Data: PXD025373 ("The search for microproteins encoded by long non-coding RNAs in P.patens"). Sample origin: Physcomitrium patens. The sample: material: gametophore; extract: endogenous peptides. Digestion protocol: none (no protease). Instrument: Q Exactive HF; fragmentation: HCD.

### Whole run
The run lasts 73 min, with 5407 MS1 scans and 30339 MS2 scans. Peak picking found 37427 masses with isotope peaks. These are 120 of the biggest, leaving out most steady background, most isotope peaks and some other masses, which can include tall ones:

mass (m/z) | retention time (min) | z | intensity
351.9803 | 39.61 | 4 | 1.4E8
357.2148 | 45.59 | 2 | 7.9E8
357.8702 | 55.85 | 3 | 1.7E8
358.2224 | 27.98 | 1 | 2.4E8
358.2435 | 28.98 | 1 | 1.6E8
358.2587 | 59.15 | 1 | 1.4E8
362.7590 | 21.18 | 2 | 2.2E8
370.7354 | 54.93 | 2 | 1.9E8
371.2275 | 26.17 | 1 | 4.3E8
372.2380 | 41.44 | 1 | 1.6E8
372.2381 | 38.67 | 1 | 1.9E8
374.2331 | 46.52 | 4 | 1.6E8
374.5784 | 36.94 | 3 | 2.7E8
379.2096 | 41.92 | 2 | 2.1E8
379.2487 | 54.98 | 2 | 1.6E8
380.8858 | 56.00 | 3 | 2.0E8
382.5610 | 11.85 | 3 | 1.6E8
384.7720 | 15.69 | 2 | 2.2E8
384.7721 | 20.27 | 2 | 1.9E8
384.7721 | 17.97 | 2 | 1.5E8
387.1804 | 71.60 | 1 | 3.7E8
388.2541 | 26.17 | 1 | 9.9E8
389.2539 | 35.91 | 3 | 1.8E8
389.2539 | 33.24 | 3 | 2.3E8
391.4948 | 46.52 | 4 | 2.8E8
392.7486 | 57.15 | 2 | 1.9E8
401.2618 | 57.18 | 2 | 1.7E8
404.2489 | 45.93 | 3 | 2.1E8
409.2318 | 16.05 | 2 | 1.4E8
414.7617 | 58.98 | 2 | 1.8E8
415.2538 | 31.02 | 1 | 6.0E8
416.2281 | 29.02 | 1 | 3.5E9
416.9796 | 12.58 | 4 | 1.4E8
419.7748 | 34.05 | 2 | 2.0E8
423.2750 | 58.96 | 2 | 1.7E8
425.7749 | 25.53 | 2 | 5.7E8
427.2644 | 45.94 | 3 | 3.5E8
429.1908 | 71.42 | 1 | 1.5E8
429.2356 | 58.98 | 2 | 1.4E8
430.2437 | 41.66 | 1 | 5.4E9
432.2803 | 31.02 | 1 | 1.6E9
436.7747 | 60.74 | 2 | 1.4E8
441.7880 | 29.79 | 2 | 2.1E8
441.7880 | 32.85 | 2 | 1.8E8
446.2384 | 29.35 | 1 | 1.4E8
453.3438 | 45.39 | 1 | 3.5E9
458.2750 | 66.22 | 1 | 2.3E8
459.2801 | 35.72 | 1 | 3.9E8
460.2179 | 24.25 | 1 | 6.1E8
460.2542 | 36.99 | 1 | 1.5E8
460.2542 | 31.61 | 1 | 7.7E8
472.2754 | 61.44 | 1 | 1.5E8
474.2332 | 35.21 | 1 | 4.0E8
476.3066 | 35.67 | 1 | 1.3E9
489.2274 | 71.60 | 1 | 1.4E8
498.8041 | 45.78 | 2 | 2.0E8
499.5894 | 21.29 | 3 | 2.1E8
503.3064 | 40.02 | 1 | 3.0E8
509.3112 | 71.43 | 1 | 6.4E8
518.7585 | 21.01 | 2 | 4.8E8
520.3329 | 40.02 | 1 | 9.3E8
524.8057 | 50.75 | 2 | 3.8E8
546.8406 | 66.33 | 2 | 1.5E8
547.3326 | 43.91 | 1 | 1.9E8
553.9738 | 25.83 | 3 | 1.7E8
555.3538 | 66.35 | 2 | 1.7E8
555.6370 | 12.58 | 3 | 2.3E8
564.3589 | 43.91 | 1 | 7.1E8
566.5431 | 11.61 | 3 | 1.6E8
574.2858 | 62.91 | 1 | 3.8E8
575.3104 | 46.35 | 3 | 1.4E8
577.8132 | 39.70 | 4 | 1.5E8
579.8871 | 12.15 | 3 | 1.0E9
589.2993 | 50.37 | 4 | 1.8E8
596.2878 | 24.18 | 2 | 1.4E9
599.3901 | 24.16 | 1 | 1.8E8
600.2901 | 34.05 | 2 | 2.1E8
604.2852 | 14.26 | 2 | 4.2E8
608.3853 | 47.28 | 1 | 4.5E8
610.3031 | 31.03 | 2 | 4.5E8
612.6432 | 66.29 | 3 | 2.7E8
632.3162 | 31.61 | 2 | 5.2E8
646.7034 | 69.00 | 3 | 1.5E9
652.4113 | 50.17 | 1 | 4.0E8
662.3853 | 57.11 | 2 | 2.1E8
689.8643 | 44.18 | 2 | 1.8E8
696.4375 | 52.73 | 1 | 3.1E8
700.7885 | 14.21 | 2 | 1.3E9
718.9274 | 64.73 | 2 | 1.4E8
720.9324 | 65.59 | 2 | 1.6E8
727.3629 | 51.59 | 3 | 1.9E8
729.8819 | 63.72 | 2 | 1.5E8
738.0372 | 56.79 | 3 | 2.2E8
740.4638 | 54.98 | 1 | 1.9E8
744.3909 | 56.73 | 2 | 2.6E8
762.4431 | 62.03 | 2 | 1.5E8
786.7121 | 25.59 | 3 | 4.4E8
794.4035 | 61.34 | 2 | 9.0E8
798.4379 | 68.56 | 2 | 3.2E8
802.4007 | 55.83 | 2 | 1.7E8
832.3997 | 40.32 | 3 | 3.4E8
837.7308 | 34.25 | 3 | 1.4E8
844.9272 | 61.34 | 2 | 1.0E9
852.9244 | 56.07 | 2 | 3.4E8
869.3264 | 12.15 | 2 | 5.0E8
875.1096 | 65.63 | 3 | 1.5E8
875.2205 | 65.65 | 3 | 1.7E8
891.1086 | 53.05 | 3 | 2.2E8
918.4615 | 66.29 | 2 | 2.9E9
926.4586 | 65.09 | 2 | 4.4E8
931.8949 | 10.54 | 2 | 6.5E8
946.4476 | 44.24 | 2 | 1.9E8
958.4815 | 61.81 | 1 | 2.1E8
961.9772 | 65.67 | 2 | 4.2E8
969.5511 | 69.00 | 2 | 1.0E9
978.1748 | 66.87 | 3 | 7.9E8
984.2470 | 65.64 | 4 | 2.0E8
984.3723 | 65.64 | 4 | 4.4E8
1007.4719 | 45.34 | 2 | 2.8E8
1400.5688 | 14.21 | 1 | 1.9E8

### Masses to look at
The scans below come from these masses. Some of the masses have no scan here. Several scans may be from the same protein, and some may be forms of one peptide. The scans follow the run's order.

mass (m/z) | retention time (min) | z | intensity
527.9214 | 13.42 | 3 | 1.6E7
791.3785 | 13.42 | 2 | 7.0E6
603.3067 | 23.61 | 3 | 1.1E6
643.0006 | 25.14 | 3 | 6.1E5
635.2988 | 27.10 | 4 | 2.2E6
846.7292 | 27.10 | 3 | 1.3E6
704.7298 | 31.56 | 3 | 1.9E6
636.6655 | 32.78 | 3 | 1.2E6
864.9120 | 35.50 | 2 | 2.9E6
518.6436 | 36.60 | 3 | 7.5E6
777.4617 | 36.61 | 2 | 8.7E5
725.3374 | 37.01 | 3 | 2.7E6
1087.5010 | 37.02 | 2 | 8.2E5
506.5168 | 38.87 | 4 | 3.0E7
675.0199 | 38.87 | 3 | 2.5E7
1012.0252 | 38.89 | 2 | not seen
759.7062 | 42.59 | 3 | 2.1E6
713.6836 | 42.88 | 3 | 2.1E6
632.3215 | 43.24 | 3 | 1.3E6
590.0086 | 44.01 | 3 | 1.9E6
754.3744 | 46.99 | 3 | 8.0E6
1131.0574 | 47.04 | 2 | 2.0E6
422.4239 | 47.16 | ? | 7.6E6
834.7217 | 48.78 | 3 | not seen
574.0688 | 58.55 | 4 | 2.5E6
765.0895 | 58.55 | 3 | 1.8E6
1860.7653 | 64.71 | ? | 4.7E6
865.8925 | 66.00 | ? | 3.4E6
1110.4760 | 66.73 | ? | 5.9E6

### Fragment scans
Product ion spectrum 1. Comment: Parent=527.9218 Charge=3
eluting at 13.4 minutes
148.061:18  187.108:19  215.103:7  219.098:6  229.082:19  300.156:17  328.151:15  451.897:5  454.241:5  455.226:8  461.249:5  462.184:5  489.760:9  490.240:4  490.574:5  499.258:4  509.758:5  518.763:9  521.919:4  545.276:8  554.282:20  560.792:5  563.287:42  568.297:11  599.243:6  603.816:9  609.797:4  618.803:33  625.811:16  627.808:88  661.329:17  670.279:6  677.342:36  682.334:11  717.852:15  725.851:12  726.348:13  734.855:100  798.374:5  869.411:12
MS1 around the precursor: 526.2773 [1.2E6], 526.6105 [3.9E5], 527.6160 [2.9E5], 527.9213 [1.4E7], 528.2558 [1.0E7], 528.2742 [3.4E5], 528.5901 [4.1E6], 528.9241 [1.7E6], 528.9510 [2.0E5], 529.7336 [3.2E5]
Ranking:
* [Acetyl]-ADVEGAKAKAHQDAE - 99%
From: Uncharacterized protein (LOC112281818, A9TGT5)
Ion assignments: 148.061 y1 | 187.108 internal-DV-CO | 215.103 internal-DV | 219.098 y2 | 229.082 b2 | 300.156 a3 | 328.151 b3 | 451.897 y13³⁺ | 462.184 y4 | 490.240 y14³⁺ | 490.574 y14³⁺ iso1 | 499.258 y9²⁺ | 521.919 p-H2O³⁺ | 554.282 y11-H2O²⁺ | 560.792 b11²⁺ | 563.287 y11²⁺ | 599.243 y5 | 618.803 y12-H2O²⁺ | 627.808 y12²⁺ | 670.279 y6 | 677.342 y13²⁺ | 682.334 b13²⁺ | 717.852 b14²⁺ | 725.851 y14-H2O²⁺ | 726.348 y14-NH3²⁺ | 734.855 y14²⁺ | 798.374 y7 | 869.411 y8

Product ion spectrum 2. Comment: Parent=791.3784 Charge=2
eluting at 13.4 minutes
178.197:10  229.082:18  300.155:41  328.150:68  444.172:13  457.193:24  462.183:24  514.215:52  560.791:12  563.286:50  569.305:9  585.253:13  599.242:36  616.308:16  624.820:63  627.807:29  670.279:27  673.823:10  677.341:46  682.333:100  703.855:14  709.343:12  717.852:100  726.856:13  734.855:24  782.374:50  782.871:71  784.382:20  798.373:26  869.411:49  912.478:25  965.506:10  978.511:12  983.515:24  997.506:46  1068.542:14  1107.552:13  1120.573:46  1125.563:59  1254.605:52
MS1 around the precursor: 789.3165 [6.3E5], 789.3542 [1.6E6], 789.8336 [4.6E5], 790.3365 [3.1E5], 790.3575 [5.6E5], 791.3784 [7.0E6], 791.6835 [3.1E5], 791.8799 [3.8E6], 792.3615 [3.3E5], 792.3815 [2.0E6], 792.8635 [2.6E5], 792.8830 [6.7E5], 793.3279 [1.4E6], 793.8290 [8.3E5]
Same neutral mass as scan 1, at another charge and at about the same time. Recurring here: scan 1's y5, y6, y7, y8, y11²⁺, y12²⁺, y13²⁺ and y14²⁺.
Ranking:
* [Acetyl]-ADVEGAKAKAHQDAE - 99%
From: Uncharacterized protein (LOC112281818, A9TGT5)
Ion assignments: 229.082 b2 | 300.155 a3 | 328.150 b3 | 444.172 y4-H2O | 457.193 b4 | 462.183 y4 | 514.215 b5 | 560.791 b11²⁺ | 563.286 y11²⁺ | 585.253 b6 | 599.242 y5 | 616.308 b12-NH3²⁺ | 624.820 b12²⁺ | 627.807 y12²⁺ | 670.279 y6 | 673.823 b13-NH3²⁺ | 677.341 y13²⁺ | 682.333 b13²⁺ | 709.343 b14-NH3²⁺ | 717.852 b14²⁺ | 734.855 y14²⁺ | 782.374 p-H2O²⁺ | 782.871 p-NH3²⁺ | 784.382 b8 | 798.373 y7 | 869.411 y8 | 912.478 b9 | 965.506 b10-H2O | 983.515 b10 | 997.506 y9 | 1068.542 y10 | 1107.552 y11-H2O | 1120.573 b11 | 1125.563 y11 | 1254.605 y12

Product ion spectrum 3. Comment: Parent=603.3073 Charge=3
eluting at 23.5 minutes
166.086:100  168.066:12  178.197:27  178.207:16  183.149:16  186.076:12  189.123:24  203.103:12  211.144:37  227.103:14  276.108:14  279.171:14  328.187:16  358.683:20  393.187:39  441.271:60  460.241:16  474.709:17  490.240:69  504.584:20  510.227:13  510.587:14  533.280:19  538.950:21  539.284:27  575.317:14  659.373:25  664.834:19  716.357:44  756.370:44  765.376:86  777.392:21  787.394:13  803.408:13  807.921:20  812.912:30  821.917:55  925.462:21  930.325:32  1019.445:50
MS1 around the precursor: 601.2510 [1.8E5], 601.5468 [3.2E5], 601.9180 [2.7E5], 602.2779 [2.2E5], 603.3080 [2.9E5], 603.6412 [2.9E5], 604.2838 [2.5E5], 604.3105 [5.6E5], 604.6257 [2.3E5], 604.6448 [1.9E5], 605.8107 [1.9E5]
Ranking:
* TTKEKAPEAKDEGGSLF - 90%
From: Uncharacterized protein (LOC112281818, A9TGT5)
Ion assignments: 166.086 y1 | 203.103 b2 | 279.171 y2 | 460.241 b4 | 659.373 b6 | 664.834 b12²⁺ | 756.370 b15-H2O²⁺ | 765.376 b15²⁺ | 803.408 y15²⁺ | 812.912 b16-H2O²⁺ | 821.917 b16²⁺

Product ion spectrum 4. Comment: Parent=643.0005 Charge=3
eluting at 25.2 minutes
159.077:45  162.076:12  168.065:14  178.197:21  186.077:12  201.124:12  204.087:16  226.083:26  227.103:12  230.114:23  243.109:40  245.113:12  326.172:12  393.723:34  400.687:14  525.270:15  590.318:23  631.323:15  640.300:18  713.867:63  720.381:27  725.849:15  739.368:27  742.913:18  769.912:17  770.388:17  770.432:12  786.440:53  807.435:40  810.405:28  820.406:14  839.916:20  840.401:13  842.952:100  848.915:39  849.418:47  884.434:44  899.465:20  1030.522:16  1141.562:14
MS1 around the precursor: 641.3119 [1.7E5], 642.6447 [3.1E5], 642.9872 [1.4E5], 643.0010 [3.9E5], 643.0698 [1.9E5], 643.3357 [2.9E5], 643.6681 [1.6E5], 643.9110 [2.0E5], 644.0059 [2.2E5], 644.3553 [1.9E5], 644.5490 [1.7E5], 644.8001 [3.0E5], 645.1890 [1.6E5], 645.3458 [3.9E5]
Ranking:
* NQAESNRIVEPVTKDVQ - 90%
From: SMP domain-containing protein (LOC112279667, A9RSI6)
Ion assignments: 226.083 b2-NH3 | 243.109 b2 | 326.172 internal-VEP | 393.723 y7²⁺ | 400.687 b7²⁺ | 590.318 y5 | 742.913 y13²⁺ | 786.440 y7 | 807.435 y14²⁺ | 842.952 y15²⁺ | 1141.562 b10

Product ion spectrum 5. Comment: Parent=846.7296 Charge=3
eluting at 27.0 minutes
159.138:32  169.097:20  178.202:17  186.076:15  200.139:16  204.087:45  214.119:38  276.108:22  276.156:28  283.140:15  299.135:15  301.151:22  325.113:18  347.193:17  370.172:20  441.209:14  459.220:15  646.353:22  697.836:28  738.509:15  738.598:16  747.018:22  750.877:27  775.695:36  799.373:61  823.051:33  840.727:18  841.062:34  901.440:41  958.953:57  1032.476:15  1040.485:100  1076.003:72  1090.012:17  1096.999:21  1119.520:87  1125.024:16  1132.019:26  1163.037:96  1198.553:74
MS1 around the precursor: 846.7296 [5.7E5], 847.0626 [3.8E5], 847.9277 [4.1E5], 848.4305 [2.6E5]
Ranking:
* AAASSAYDSVDKANRYETYQAKE - 99%
From: Uncharacterized protein (LOC112281818, A9TGT5)
Ion assignments: 200.139 internal-KA | 214.119 b3 | 276.156 y2 | 283.140 b4-H2O | 301.151 b4 | 347.193 y3 | 370.172 b5-H2O | 441.209 b6-H2O | 459.220 b6 | 750.877 y12²⁺ | 775.695 y20³⁺ | 799.373 y21³⁺ | 823.051 y22³⁺ | 840.727 p-H2O³⁺ | 841.062 p-NH3³⁺ | 901.440 y15²⁺ | 958.953 y16²⁺ | 1032.476 b19²⁺ | 1040.485 y17²⁺ | 1076.003 y18²⁺ | 1119.520 y19²⁺ | 1132.019 b21²⁺ | 1163.037 y20²⁺ | 1198.553 y21²⁺

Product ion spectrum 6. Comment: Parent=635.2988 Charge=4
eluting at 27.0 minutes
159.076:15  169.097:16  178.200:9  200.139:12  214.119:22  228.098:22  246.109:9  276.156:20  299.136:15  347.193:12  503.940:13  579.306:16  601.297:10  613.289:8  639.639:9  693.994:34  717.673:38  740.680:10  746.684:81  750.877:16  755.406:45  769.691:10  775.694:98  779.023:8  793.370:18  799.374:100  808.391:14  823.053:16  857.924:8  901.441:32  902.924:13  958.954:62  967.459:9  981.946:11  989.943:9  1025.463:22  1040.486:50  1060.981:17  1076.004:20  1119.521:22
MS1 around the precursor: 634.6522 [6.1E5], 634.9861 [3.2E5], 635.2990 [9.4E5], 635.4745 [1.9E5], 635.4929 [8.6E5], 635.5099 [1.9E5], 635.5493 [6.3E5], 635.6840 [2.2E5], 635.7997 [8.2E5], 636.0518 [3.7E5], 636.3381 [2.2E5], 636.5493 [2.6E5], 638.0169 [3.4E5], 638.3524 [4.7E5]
Same neutral mass as scan 5, at another charge and at about the same time. Shared peaks include scan 5's y15²⁺, y16²⁺, y17²⁺, y18²⁺, y19²⁺, y20³⁺, y21³⁺ and y22³⁺.
Ranking:
* AAASSAYDSVDKANRYETYQAKE - 99%
From: Uncharacterized protein (LOC112281818, A9TGT5)
Ion assignments: 159.076 internal-AS | 200.139 internal-KA | 214.119 b3 | 228.098 internal-ASS-H2O | 246.109 internal-ASS | 276.156 y2 | 347.193 y3 | 601.297 y15³⁺ | 639.639 y16³⁺ | 693.994 y17³⁺ | 717.673 y18³⁺ | 746.684 y19³⁺ | 750.877 y12²⁺ | 775.694 y20³⁺ | 799.374 y21³⁺ | 808.391 y13²⁺ | 823.053 y22³⁺ | 857.924 y14²⁺ | 901.441 y15²⁺ | 958.954 y16²⁺ | 1040.486 y17²⁺ | 1076.004 y18²⁺ | 1119.521 y19²⁺

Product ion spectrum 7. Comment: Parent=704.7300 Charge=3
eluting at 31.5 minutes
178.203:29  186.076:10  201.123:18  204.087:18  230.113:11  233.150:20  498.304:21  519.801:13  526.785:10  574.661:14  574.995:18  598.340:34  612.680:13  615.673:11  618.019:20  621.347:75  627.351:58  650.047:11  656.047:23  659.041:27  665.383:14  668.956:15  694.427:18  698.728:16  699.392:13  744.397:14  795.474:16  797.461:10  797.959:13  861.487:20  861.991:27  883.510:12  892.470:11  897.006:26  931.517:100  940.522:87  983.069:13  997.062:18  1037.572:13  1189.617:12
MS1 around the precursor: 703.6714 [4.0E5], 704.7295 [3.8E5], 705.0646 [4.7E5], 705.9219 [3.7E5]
Ranking:
* RIVEPVTKDVQRTAQASIT - 99%
From: SMP domain-containing protein (LOC112279667, A9RSI6)
Ion assignments: 201.123 internal-VT | 233.150 y2 | 498.304 b4 | 519.801 b9²⁺ | 694.427 b6 | 698.728 p-H2O³⁺ | 795.474 b7 | 797.461 b14²⁺ | 797.959 b14²⁺ iso1 | 861.487 b15²⁺ | 861.991 b15²⁺ iso1 | 897.006 b16²⁺ | 931.517 b17-H2O²⁺ | 940.522 b17²⁺ | 997.062 b18²⁺ | 1189.617 y11

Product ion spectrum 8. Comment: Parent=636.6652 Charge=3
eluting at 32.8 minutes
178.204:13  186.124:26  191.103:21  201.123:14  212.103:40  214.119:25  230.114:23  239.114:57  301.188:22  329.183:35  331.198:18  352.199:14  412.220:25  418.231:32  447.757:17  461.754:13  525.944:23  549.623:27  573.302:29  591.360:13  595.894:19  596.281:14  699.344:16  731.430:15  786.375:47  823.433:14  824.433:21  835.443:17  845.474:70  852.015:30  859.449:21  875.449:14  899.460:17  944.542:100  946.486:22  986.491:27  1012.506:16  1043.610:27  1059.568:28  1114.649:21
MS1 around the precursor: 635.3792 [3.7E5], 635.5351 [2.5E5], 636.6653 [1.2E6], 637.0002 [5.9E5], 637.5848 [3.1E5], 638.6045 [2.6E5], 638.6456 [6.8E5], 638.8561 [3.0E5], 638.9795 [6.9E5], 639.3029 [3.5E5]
Ranking:
* THLDKIDVSLSTQHAATA - 90%
From: Acireductone dioxygenase 1 (PHYPADRAFT_128349, A9SDW6)
Ion assignments: 191.103 y2 | 239.114 b2 | 352.199 b3 | 412.220 b7²⁺ | 461.754 b8²⁺ | 699.344 y7 | 786.375 y8 | 823.433 b7 | 835.443 y16²⁺ | 859.449 b16²⁺ | 899.460 y9 | 986.491 y10

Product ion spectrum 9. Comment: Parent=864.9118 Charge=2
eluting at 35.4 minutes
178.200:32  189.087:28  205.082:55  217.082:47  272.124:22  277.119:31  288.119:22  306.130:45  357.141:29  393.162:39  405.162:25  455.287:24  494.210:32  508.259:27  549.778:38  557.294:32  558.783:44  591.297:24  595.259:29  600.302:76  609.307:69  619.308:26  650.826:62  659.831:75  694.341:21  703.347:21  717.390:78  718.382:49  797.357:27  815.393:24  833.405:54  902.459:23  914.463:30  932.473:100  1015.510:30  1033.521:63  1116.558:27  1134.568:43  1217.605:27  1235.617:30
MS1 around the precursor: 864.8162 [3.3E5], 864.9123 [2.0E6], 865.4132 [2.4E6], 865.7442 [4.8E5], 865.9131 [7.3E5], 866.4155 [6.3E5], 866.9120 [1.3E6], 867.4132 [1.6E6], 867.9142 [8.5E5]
Ranking:
* EFVKDVDVTTTTSTDA - 99%
From: Uncharacterized protein (LOC112276217, A0A2K1IJB6)
Ion assignments: 189.087 internal-TS | 205.082 y2 | 217.082 internal-TD | 277.119 b2 | 288.119 y3-H2O | 306.130 y3 | 393.162 y4 | 405.162 internal-TSTD | 494.210 y5 | 508.259 b9-H2O²⁺ | 558.783 b10-H2O²⁺ | 595.259 y6 | 609.307 b11-H2O²⁺ | 619.308 b5 | 659.831 b12-H2O²⁺ | 703.347 b13-H2O²⁺ | 718.382 b6 | 797.357 y8 | 815.393 b7-H2O | 833.405 b7 | 914.463 b8-H2O | 932.473 b8 | 1015.510 b9-H2O | 1033.521 b9 | 1116.558 b10-H2O | 1134.568 b10 | 1217.605 b11-H2O | 1235.617 b11

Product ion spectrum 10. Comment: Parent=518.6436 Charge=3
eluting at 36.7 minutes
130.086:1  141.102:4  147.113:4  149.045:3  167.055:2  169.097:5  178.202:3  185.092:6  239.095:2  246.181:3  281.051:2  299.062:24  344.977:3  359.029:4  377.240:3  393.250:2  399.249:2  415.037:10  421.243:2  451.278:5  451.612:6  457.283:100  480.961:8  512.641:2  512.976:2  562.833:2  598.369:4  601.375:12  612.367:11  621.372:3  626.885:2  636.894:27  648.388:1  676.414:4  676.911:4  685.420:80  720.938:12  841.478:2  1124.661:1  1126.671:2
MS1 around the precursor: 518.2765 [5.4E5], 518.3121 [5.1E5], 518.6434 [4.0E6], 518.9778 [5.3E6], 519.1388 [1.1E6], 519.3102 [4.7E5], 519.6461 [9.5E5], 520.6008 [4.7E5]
Ranking:
* [Acetyl]-AAPATNLRKPVFVK - 99%
From: Single-stranded DNA binding protein Ssb-like OB fold domain-containing protein (LOC112277524, A9T5G0)
Ion assignments: 130.086 y1-NH3 | 141.102 internal-AP-CO | 147.113 y1 | 169.097 internal-AP | 185.092 b2 | 246.181 y2 | 393.250 y3 | 457.283 y12³⁺ | 480.961 y13³⁺ | 512.641 p-H2O³⁺ | 512.976 p-H2O³⁺ iso1 | 601.375 y10²⁺ | 636.894 y11²⁺ | 676.414 y12-H2O²⁺ | 676.911 y12-NH3²⁺ | 685.420 y12²⁺ | 720.938 y13²⁺

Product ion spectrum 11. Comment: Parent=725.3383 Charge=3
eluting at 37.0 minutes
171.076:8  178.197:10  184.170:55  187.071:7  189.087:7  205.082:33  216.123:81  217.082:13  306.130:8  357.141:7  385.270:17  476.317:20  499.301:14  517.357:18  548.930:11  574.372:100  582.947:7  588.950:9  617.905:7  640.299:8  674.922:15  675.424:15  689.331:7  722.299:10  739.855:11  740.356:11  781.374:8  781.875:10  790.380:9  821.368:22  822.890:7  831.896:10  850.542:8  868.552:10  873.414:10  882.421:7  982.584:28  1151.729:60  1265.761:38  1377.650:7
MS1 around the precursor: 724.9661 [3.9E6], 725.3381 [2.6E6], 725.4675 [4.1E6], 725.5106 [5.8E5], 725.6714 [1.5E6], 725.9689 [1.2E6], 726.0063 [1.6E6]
Relative to scan 9, the neutral mass is about 445.18 Da heavier. The peaks in common include scan 9's y2 and y3. Shifted by that mass: that scan's b2 to 722.299 (b6 here), b8 to 1377.650 (b12 here).
Ranking:
* SDDKEFVKDVDVTTTTSTDA - 90%
From: Uncharacterized protein (LOC112276217, A0A2K1IJB6)
Ion assignments: 187.071 y2-H2O | 205.082 y2 | 306.130 y3 | 689.331 b12²⁺ | 722.299 b6 | 739.855 b13²⁺ | 740.356 b13²⁺ iso1 | 781.374 b14-H2O²⁺ | 781.875 b14-H2O²⁺ iso1 | 790.380 b14²⁺ | 821.368 b7 | 831.896 b15-H2O²⁺ | 882.421 b16-H2O²⁺ | 1377.650 b12

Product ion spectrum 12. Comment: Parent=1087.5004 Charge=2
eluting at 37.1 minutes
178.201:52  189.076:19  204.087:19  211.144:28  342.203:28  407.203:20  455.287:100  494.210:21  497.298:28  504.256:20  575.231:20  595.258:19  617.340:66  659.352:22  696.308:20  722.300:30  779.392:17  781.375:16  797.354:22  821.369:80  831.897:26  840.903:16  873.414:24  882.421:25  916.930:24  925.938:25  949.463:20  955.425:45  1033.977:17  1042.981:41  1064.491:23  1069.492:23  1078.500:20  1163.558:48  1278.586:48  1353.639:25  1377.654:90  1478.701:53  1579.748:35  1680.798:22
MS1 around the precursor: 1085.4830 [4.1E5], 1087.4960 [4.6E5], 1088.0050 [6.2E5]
Same neutral mass as scan 11, in a different charge state and at about the same time. Recurring here: that scan's b6, b7 and b12.
Ranking:
* SDDKEFVKDVDVTTTTSTDA - 99%
From: Uncharacterized protein (LOC112276217, A0A2K1IJB6)
Ion assignments: 494.210 y5 | 575.231 b5 | 595.258 y6 | 696.308 y7 | 722.300 b6 | 781.375 b14-H2O²⁺ | 797.354 y8 | 821.369 b7 | 831.897 b15-H2O²⁺ | 840.903 b15²⁺ | 882.421 b16-H2O²⁺ | 925.938 b17-H2O²⁺ | 949.463 b8 | 1033.977 b19-H2O²⁺ | 1042.981 b19²⁺ | 1064.491 b9 | 1078.500 p-H2O²⁺ | 1163.558 b10 | 1278.586 b11 | 1353.639 y13 | 1377.654 b12 | 1478.701 b13 | 1579.748 b14 | 1680.798 b15

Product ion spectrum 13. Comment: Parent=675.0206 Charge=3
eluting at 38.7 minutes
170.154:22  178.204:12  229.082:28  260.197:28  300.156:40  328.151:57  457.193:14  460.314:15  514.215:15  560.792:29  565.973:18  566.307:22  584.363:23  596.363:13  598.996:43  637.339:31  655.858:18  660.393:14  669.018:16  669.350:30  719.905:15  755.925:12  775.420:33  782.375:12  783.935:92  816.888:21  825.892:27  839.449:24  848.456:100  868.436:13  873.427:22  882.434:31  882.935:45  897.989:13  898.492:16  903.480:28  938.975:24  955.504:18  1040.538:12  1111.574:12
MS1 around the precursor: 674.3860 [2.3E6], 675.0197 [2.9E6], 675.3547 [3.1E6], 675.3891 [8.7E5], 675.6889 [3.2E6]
Against scan 1, this peptide measures about 441.30 Da heavier. The peaks in common include scan 1's b2, b3 and b11²⁺. Shifted by that mass, divided by the ion's charge: scan 1's y2 to 660.393 (y6 here), y4 to 903.480 (y8 here), y5 to 1040.538 (y9 here), y6 to 1111.574 (y10 here), y9²⁺ to 719.905 (y13²⁺ here).
Ranking:
* [Acetyl]-ADVEGAKAKAHQDAESILK - 99%
From: Uncharacterized protein (LOC112281818, A9TGT5)
Ion assignments: 229.082 b2 | 260.197 y2 | 300.156 a3 | 328.151 b3 | 457.193 b4 | 460.314 y4 | 514.215 b5 | 560.792 b11²⁺ | 565.973 y16³⁺ | 566.307 y16³⁺ iso1 | 598.996 y17³⁺ | 637.339 y18³⁺ | 655.858 y12²⁺ | 660.393 y6 | 669.018 p-H2O³⁺ | 669.350 p-NH3³⁺ | 719.905 y13²⁺ | 775.420 y7 | 782.375 b15²⁺ | 783.935 y15²⁺ | 816.888 b16-H2O²⁺ | 825.892 b16²⁺ | 839.449 y16-H2O²⁺ | 848.456 y16²⁺ | 873.427 b17-H2O²⁺ | 882.434 b17²⁺ | 882.935 b17²⁺ iso1 | 897.989 y17²⁺ | 898.492 y17²⁺ iso1 | 903.480 y8 | 938.975 b18²⁺ | 955.504 y18²⁺ | 1040.538 y9 | 1111.574 y10

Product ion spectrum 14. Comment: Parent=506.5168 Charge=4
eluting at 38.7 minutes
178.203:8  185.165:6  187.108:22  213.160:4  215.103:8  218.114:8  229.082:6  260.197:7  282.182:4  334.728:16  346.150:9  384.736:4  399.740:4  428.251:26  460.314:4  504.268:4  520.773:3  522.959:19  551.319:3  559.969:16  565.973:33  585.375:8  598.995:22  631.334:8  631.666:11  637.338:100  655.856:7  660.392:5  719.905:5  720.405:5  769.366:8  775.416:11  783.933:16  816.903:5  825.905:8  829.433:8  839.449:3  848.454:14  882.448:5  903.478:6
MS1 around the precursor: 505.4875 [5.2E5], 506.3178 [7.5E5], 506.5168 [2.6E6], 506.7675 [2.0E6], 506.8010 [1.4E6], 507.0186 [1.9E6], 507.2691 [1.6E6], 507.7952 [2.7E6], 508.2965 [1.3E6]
Same neutral mass as scan 13, in a different charge state and at about the same time. Shared peaks include that scan's y8, y12²⁺, y13²⁺, y15²⁺, y16²⁺, y16³⁺, y17³⁺ and y18³⁺.
Ranking:
* [Acetyl]-ADVEGAKAKAHQDAESILK - 99%
From: Uncharacterized protein (LOC112281818, A9TGT5)
Ion assignments: 187.108 internal-DV-CO | 215.103 internal-DV | 229.082 b2 | 260.197 y2 | 460.314 y4 | 520.773 y9²⁺ | 522.959 y15³⁺ | 565.973 y16³⁺ | 598.995 y17³⁺ | 637.338 y18³⁺ | 655.856 y12²⁺ | 660.392 y6 | 719.905 y13²⁺ | 720.405 y13²⁺ iso1 | 775.416 y7 | 783.933 y15²⁺ | 839.449 y16-H2O²⁺ | 848.454 y16²⁺ | 903.478 y8

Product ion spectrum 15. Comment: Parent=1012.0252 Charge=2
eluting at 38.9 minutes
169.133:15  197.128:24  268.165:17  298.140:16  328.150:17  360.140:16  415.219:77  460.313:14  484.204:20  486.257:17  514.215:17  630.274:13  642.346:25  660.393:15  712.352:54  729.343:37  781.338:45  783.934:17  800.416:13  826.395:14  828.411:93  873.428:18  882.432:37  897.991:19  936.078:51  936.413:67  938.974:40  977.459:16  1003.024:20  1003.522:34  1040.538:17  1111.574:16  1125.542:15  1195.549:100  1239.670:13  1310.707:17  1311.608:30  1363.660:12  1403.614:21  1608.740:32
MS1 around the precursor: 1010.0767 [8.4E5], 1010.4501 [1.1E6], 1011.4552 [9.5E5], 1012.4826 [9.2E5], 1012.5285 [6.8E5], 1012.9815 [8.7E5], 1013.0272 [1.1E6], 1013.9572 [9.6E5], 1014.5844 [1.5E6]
Same neutral mass as scan 14, in a different charge state and at about the same time. Shared peaks include that scan's y4, y6 and y15²⁺.
Ranking:
* [Acetyl]-ADVEGAKAKAHQDAESILK - 99%
From: Uncharacterized protein (LOC112281818, A9TGT5)
Ion assignments: 328.150 b3 | 460.313 y4 | 514.215 b5 | 660.393 y6 | 783.934 y15²⁺ | 873.428 b17-H2O²⁺ | 882.432 b17²⁺ | 897.991 y17²⁺ | 938.974 b18²⁺ | 1003.024 p-H2O²⁺ | 1003.522 p-NH3²⁺ | 1040.538 y9 | 1111.574 y10 | 1239.670 y11 | 1310.707 y12 | 1363.660 b13

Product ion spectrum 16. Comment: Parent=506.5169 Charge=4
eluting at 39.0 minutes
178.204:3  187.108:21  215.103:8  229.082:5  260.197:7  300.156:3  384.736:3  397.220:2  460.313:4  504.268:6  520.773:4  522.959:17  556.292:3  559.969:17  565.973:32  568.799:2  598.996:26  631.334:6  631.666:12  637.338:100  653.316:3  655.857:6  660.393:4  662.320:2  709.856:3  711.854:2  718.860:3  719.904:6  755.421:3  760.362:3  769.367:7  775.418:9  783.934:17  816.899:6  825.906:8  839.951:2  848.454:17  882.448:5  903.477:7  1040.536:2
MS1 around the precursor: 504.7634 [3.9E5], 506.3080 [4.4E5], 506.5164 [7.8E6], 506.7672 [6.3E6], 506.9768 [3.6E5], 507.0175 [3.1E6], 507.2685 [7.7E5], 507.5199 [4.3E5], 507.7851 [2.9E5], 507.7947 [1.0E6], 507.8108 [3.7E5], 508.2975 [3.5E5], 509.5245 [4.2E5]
The same precursor as scan 14 and at about the same time. Shared peaks include scan 14's y12²⁺, y13²⁺, y15²⁺, y15³⁺, y16²⁺, y16³⁺, y17³⁺ and y18³⁺.
Ranking:
* [Acetyl]-ADVEGAKAKAHQDAESILK - 99%
From: Uncharacterized protein (LOC112281818, A9TGT5)
Ion assignments: 187.108 internal-DV-CO | 215.103 internal-DV | 229.082 b2 | 260.197 y2 | 300.156 a3 | 460.313 y4 | 520.773 y9²⁺ | 522.959 y15³⁺ | 556.292 y10²⁺ | 565.973 y16³⁺ | 598.996 y17³⁺ | 637.338 y18³⁺ | 655.857 y12²⁺ | 660.393 y6 | 719.904 y13²⁺ | 755.421 y14²⁺ | 775.418 y7 | 783.934 y15²⁺ | 848.454 y16²⁺ | 903.477 y8 | 1040.536 y9

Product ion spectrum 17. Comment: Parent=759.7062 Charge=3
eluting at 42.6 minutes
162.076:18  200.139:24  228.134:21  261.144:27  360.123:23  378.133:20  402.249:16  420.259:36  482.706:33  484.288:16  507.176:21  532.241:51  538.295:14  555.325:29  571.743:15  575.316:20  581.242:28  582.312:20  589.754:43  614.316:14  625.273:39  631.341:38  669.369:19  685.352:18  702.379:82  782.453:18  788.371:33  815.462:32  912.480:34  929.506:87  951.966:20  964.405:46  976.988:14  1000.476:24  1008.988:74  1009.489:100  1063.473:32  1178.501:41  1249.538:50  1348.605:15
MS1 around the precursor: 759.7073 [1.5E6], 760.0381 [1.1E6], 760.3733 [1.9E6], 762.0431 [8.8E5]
Ranking:
* [Acetyl]-STM[Oxidation]ESQKNVDAVNLAKQNLE - 99%
From: Uncharacterized protein (LOC112276217, A0A2K1IJB6)
Ion assignments: 200.139 internal-AK | 228.134 internal-NL | 261.144 y2 | 360.123 b3-H2O | 378.133 b3 | 482.706 b8²⁺ | 484.288 internal-KQNL | 507.176 b4 | 532.241 b9²⁺ | 581.242 b10-NH3²⁺ | 589.754 b10²⁺ | 614.316 y5-NH3 | 625.273 b11²⁺ | 631.341 y5 | 685.352 y6-NH3 | 702.379 y6 | 788.371 b14²⁺ | 815.462 y7 | 912.480 y8-NH3 | 929.506 y8 | 951.966 b17²⁺ | 964.405 b8 | 1000.476 b18-NH3²⁺ | 1008.988 b18²⁺ | 1009.489 b18²⁺ iso1 | 1063.473 b9 | 1178.501 b10 | 1249.538 b11 | 1348.605 b12

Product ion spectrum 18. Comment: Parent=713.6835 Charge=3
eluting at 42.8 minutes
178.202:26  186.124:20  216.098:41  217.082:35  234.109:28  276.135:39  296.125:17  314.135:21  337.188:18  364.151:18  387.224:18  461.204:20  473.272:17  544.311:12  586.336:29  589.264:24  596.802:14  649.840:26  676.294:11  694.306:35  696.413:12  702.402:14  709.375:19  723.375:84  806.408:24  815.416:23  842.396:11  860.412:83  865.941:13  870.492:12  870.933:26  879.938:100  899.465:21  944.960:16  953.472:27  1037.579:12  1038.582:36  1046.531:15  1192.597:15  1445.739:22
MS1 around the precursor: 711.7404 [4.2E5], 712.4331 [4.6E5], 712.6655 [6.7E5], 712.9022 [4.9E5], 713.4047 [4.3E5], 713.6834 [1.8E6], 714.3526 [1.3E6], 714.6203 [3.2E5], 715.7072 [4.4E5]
Ranking:
* GKTSVANSDPKNVFPSEFQS - 90%
From: Glucose-6-phosphate isomerase (LOC112282436, A9S1G3)
Ion assignments: 186.124 b2 | 216.098 y2-H2O | 217.082 y2-NH3 | 234.109 y2 | 276.135 internal-FQ | 296.125 internal-PSE-H2O | 314.135 internal-PSE | 364.151 y3-NH3 | 461.204 internal-FPSE | 473.272 b5 | 544.311 b6 | 586.336 internal-PKNVF | 589.264 internal-PSEFQ | 649.840 b13²⁺ | 676.294 y6-H2O | 694.306 y6 | 723.375 b14²⁺ | 806.408 b16-H2O²⁺ | 815.416 b16²⁺ | 842.396 b9-H2O | 860.412 b9 | 870.933 b17-H2O²⁺ | 879.938 b17²⁺ | 944.960 b18-NH3²⁺ | 953.472 b18²⁺ | 1445.739 b14

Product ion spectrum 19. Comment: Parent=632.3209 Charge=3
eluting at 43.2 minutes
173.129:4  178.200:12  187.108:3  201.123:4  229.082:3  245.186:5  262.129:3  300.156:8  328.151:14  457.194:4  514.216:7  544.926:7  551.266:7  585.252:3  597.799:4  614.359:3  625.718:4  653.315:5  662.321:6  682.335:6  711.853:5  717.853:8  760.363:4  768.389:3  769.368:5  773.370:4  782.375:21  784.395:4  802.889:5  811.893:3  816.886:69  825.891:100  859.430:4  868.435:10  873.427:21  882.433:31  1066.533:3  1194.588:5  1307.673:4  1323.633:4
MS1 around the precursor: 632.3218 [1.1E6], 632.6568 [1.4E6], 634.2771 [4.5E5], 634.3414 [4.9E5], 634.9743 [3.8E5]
Relative to scan 15, the neutral mass is about 128.09 Da lighter. The peaks in common include that scan's b3, b5 and b17²⁺.
Ranking:
* [Acetyl]-ADVEGAKAKAHQDAESIL - 99%
From: Uncharacterized protein (LOC112281818, A9TGT5)
Ion assignments: 173.129 internal-SI-CO | 201.123 internal-SI | 229.082 b2 | 245.186 y2 | 300.156 a3 | 328.151 b3 | 457.194 b4 | 514.216 b5 | 585.252 b6 | 682.335 b13²⁺ | 717.853 b14²⁺ | 773.370 b15-H2O²⁺ | 782.375 b15²⁺ | 816.886 b16-H2O²⁺ | 825.891 b16²⁺ | 873.427 b17-H2O²⁺ | 882.433 b17²⁺

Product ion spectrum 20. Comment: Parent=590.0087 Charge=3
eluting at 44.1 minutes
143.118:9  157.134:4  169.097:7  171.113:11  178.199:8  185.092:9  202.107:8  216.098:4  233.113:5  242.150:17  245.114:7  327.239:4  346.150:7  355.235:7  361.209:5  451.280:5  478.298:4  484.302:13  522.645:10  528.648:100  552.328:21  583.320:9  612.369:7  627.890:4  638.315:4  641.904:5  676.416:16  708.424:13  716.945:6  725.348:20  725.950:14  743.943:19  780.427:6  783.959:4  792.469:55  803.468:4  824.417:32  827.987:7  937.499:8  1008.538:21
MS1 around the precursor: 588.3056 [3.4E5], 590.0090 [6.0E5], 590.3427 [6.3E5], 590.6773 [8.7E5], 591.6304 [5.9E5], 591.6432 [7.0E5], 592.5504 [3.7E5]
Against scan 10, the neutral mass is about 214.10 Da heavier. Recurring here: that scan's b2. Shifted by that mass, divided by the ion's charge: that scan's y1 to 361.209 (y3 here), y10²⁺ to 708.424 (y12²⁺ here), y11²⁺ to 743.943 (y13²⁺ here), y12²⁺ to 792.469 (y14²⁺ here), y12³⁺ to 528.648 (y14³⁺ here).
Ranking:
* [Acetyl]-AAPATNLRKPVFVKVD - 90%
From: Single-stranded DNA binding protein Ssb-like OB fold domain-containing protein (LOC112277524, A9T5G0)
Ion assignments: 185.092 b2 | 233.113 y2 | 327.239 internal-VKV | 361.209 y3 | 528.648 y14³⁺ | 552.328 y15³⁺ | 708.424 y12²⁺ | 743.943 y13²⁺ | 783.959 y14-NH3²⁺ | 792.469 y14²⁺ | 803.468 y7 | 827.987 y15²⁺
Another precursor seems to contribute: AVAIVSSAFEGK [z=2] - 171.113 b2 | 242.150 b3 | 355.235 b4 | 638.315 y6 | 725.348 y7 | 824.417 y8 | 937.499 y9 | 1008.538 y10

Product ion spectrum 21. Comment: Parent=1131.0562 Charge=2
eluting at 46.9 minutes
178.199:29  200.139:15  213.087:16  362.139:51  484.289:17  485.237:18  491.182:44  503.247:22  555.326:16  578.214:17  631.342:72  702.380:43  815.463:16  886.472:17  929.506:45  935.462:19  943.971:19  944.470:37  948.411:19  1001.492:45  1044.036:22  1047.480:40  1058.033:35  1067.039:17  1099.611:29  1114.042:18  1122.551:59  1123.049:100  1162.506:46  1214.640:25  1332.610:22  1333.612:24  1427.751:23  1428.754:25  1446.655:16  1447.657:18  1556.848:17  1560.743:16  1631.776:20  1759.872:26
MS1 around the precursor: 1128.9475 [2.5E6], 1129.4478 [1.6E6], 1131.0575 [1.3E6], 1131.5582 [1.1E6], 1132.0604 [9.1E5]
Against scan 17, this peptide measures about 16.00 Da lighter. Recurring here: scan 17's y5, y6, y7 and y8. Shifted by that mass: scan 17's b3 to 362.139, b4 to 491.182, b8 to 948.411, b9 to 1047.480, b10 to 1162.506.
Ranking:
* [Acetyl]-STMESQKNVDAVNLAKQNLE - 99%
From: Uncharacterized protein (LOC112276217, A0A2K1IJB6)
Ion assignments: 200.139 internal-AK | 213.087 b2-H2O | 362.139 b3 | 484.289 internal-KQNL | 485.237 y4-H2O | 491.182 b4 | 503.247 y4 | 578.214 b5 | 631.342 y5 | 702.380 y6 | 815.463 y7 | 929.506 y8 | 935.462 b17-NH3²⁺ | 943.971 b17²⁺ | 944.470 b17²⁺ iso1 | 948.411 b8 | 1047.480 b9 | 1058.033 y19-NH3²⁺ | 1099.611 y10 | 1122.551 p-NH3²⁺ | 1123.049 p-NH3²⁺ iso1 | 1162.506 b10 | 1214.640 y11 | 1332.610 b12 | 1333.612 b12 iso1 | 1427.751 y13 | 1428.754 y13 iso1 | 1446.655 b13 | 1447.657 b13 iso1

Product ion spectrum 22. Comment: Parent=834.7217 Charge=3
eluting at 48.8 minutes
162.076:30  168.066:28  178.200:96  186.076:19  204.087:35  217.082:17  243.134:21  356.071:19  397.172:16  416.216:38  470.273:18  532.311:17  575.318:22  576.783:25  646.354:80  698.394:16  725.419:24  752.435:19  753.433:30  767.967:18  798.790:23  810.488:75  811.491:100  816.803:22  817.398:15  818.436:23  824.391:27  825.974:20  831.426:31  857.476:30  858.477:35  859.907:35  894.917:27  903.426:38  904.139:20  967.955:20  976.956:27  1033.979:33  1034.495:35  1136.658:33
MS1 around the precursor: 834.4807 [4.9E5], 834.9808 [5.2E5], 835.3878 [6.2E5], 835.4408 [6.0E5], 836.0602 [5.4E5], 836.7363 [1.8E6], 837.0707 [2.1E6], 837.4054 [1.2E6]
Ranking: unknown

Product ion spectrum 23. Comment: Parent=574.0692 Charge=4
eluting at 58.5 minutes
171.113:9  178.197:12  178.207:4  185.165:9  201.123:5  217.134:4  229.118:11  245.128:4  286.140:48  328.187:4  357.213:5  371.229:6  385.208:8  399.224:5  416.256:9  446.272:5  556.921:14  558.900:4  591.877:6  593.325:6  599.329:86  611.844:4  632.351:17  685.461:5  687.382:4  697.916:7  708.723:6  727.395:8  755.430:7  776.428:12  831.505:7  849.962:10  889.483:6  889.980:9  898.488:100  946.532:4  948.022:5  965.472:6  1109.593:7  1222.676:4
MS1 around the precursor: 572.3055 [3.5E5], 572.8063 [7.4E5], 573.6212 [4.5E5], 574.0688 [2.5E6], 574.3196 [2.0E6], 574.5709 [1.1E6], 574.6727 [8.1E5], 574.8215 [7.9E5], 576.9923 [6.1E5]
Ranking:
* LGDLVPFSNKIYDGSLKTRLG - 99%
From: allene-oxide cyclase (aoc, Q8GS38)
Ion assignments: 171.113 b2 | 201.123 internal-SL | 217.134 internal-PF-CO | 229.118 internal-DL | 245.128 internal-PF | 286.140 b3 | 328.187 internal-DLV | 371.229 a4 | 385.208 internal-GDLV | 399.224 b4 | 416.256 y8²⁺ | 446.272 y4 | 599.329 y16³⁺ | 611.844 y11²⁺ | 632.351 y17³⁺ | 687.382 internal-PFSNKI | 727.395 y20³⁺ | 776.428 y14²⁺ | 831.505 y8 | 849.962 y15²⁺ | 889.483 y16-H2O²⁺ | 889.980 y16-NH3²⁺ | 898.488 y16²⁺ | 946.532 y9 | 948.022 y17²⁺ | 1109.593 y10 | 1222.676 y11

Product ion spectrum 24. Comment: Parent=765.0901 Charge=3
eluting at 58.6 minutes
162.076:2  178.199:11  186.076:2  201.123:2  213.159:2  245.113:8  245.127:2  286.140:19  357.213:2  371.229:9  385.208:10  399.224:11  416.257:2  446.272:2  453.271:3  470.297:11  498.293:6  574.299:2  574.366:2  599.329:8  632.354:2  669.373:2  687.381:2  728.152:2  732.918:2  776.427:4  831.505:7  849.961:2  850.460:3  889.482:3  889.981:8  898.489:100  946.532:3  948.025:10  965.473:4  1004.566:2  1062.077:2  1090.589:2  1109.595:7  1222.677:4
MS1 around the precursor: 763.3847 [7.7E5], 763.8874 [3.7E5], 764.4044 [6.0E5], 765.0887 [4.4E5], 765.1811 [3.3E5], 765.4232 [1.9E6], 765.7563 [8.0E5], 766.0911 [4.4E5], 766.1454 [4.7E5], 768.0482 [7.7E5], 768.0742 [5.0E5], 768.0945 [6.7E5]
Same neutral mass as scan 23, in a different charge state and at about the same time. The peaks in common include scan 23's y8²⁺, y9, y10, y11, y14²⁺, y15²⁺, y16²⁺ and y17²⁺.
Ranking:
* LGDLVPFSNKIYDGSLKTRLG - 99%
From: allene-oxide cyclase (aoc, Q8GS38)
Ion assignments: 201.123 internal-SL | 213.159 internal-LV | 245.127 internal-PF | 286.140 b3 | 371.229 a4 | 385.208 internal-GDLV | 399.224 b4 | 416.257 y8²⁺ | 446.272 y4 | 470.297 a5 | 498.293 b5 | 574.299 internal-PFSNK | 574.366 y5 | 687.381 internal-PFSNKI | 732.918 y13²⁺ | 776.427 y14²⁺ | 831.505 y8 | 849.961 y15²⁺ | 850.460 y15²⁺ iso1 | 889.482 y16-H2O²⁺ | 889.981 y16-NH3²⁺ | 898.489 y16²⁺ | 946.532 y9 | 948.025 y17²⁺ | 1004.566 y18²⁺ | 1062.077 y19²⁺ | 1090.589 y20²⁺ | 1109.595 y10 | 1222.677 y11

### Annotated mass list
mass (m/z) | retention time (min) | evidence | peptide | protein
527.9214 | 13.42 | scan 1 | [Acetyl]-ADVEGAKAKAHQDAE | Uncharacterized protein (A9TGT5)
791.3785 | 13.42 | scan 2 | [Acetyl]-ADVEGAKAKAHQDAE | Uncharacterized protein (A9TGT5)
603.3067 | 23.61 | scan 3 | TTKEKAPEAKDEGGSLF | Uncharacterized protein (A9TGT5)
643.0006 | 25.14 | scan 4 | NQAESNRIVEPVTKDVQ | SMP domain-containing protein (A9RSI6)
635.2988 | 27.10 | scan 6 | AAASSAYDSVDKANRYETYQAKE | Uncharacterized protein (A9TGT5)
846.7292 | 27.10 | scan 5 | AAASSAYDSVDKANRYETYQAKE | Uncharacterized protein (A9TGT5)
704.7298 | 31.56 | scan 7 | RIVEPVTKDVQRTAQASIT | SMP domain-containing protein (A9RSI6)
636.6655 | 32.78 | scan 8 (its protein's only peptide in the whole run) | THLDKIDVSLSTQHAATA | PHYPADRAFT_128349 (rests on one peptide)
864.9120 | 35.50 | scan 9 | EFVKDVDVTTTTSTDA | Uncharacterized protein (A0A2K1IJB6)
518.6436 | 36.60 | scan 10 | [Acetyl]-AAPATNLRKPVFVK | Single-stranded DNA binding protein Ssb-like OB fold domain-containing protein (A9T5G0)
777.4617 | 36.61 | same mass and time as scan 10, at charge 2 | [Acetyl]-AAPATNLRKPVFVK | Single-stranded DNA binding protein Ssb-like OB fold domain-containing protein (A9T5G0)
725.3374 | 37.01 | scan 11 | SDDKEFVKDVDVTTTTSTDA | Uncharacterized protein (A0A2K1IJB6)
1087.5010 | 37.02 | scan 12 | SDDKEFVKDVDVTTTTSTDA | Uncharacterized protein (A0A2K1IJB6)
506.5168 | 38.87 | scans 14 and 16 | [Acetyl]-ADVEGAKAKAHQDAESILK | Uncharacterized protein (A9TGT5)
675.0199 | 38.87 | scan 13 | [Acetyl]-ADVEGAKAKAHQDAESILK | Uncharacterized protein (A9TGT5)
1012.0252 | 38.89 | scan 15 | [Acetyl]-ADVEGAKAKAHQDAESILK | Uncharacterized protein (A9TGT5)
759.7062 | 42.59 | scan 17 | [Acetyl]-STM[Oxidation]ESQKNVDAVNLAKQNLE | Uncharacterized protein (A0A2K1IJB6)
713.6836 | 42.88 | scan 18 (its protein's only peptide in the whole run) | GKTSVANSDPKNVFPSEFQS | Glucose-6-phosphate isomerase (A9S1G3) (rests on one peptide)
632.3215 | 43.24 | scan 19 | [Acetyl]-ADVEGAKAKAHQDAESIL | Uncharacterized protein (A9TGT5)
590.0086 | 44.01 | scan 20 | [Acetyl]-AAPATNLRKPVFVKVD | Single-stranded DNA binding protein Ssb-like OB fold domain-containing protein (A9T5G0)
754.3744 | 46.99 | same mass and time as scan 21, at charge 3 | [Acetyl]-STMESQKNVDAVNLAKQNLE | Uncharacterized protein (A0A2K1IJB6)
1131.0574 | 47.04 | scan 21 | [Acetyl]-STMESQKNVDAVNLAKQNLE | Uncharacterized protein (A0A2K1IJB6)
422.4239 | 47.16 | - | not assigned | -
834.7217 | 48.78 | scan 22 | not assigned | -
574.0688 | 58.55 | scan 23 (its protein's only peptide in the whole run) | LGDLVPFSNKIYDGSLKTRLG | aoc (rests on one peptide)
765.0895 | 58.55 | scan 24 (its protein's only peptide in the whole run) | LGDLVPFSNKIYDGSLKTRLG | aoc (rests on one peptide)
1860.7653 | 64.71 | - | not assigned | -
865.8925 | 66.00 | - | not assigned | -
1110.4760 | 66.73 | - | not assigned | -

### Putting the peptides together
- Scans 1, 2, 3, 5, 6, 13, 14, 15, 16 and 19: 5 peptides of Uncharacterized protein (LOC112281818, A9TGT5). These scans cover residues 2-20, 92-108 and 117-139 of its 139 residues.
- Scans 4 and 7: 2 peptides of SMP domain-containing protein (LOC112279667, A9RSI6). These scans cover residues 6-30 of its 223 residues.
- Scans 9, 11, 12, 17 and 21: 3 peptides of Uncharacterized protein (LOC112276217, A0A2K1IJB6). These scans cover residues 2-21 and 567-586 of its 586 residues.
- Scans 10 and 20: 2 peptides of Single-stranded DNA binding protein Ssb-like OB fold domain-containing protein (LOC112277524, A9T5G0). These scans cover residues 2-17 of its 138 residues.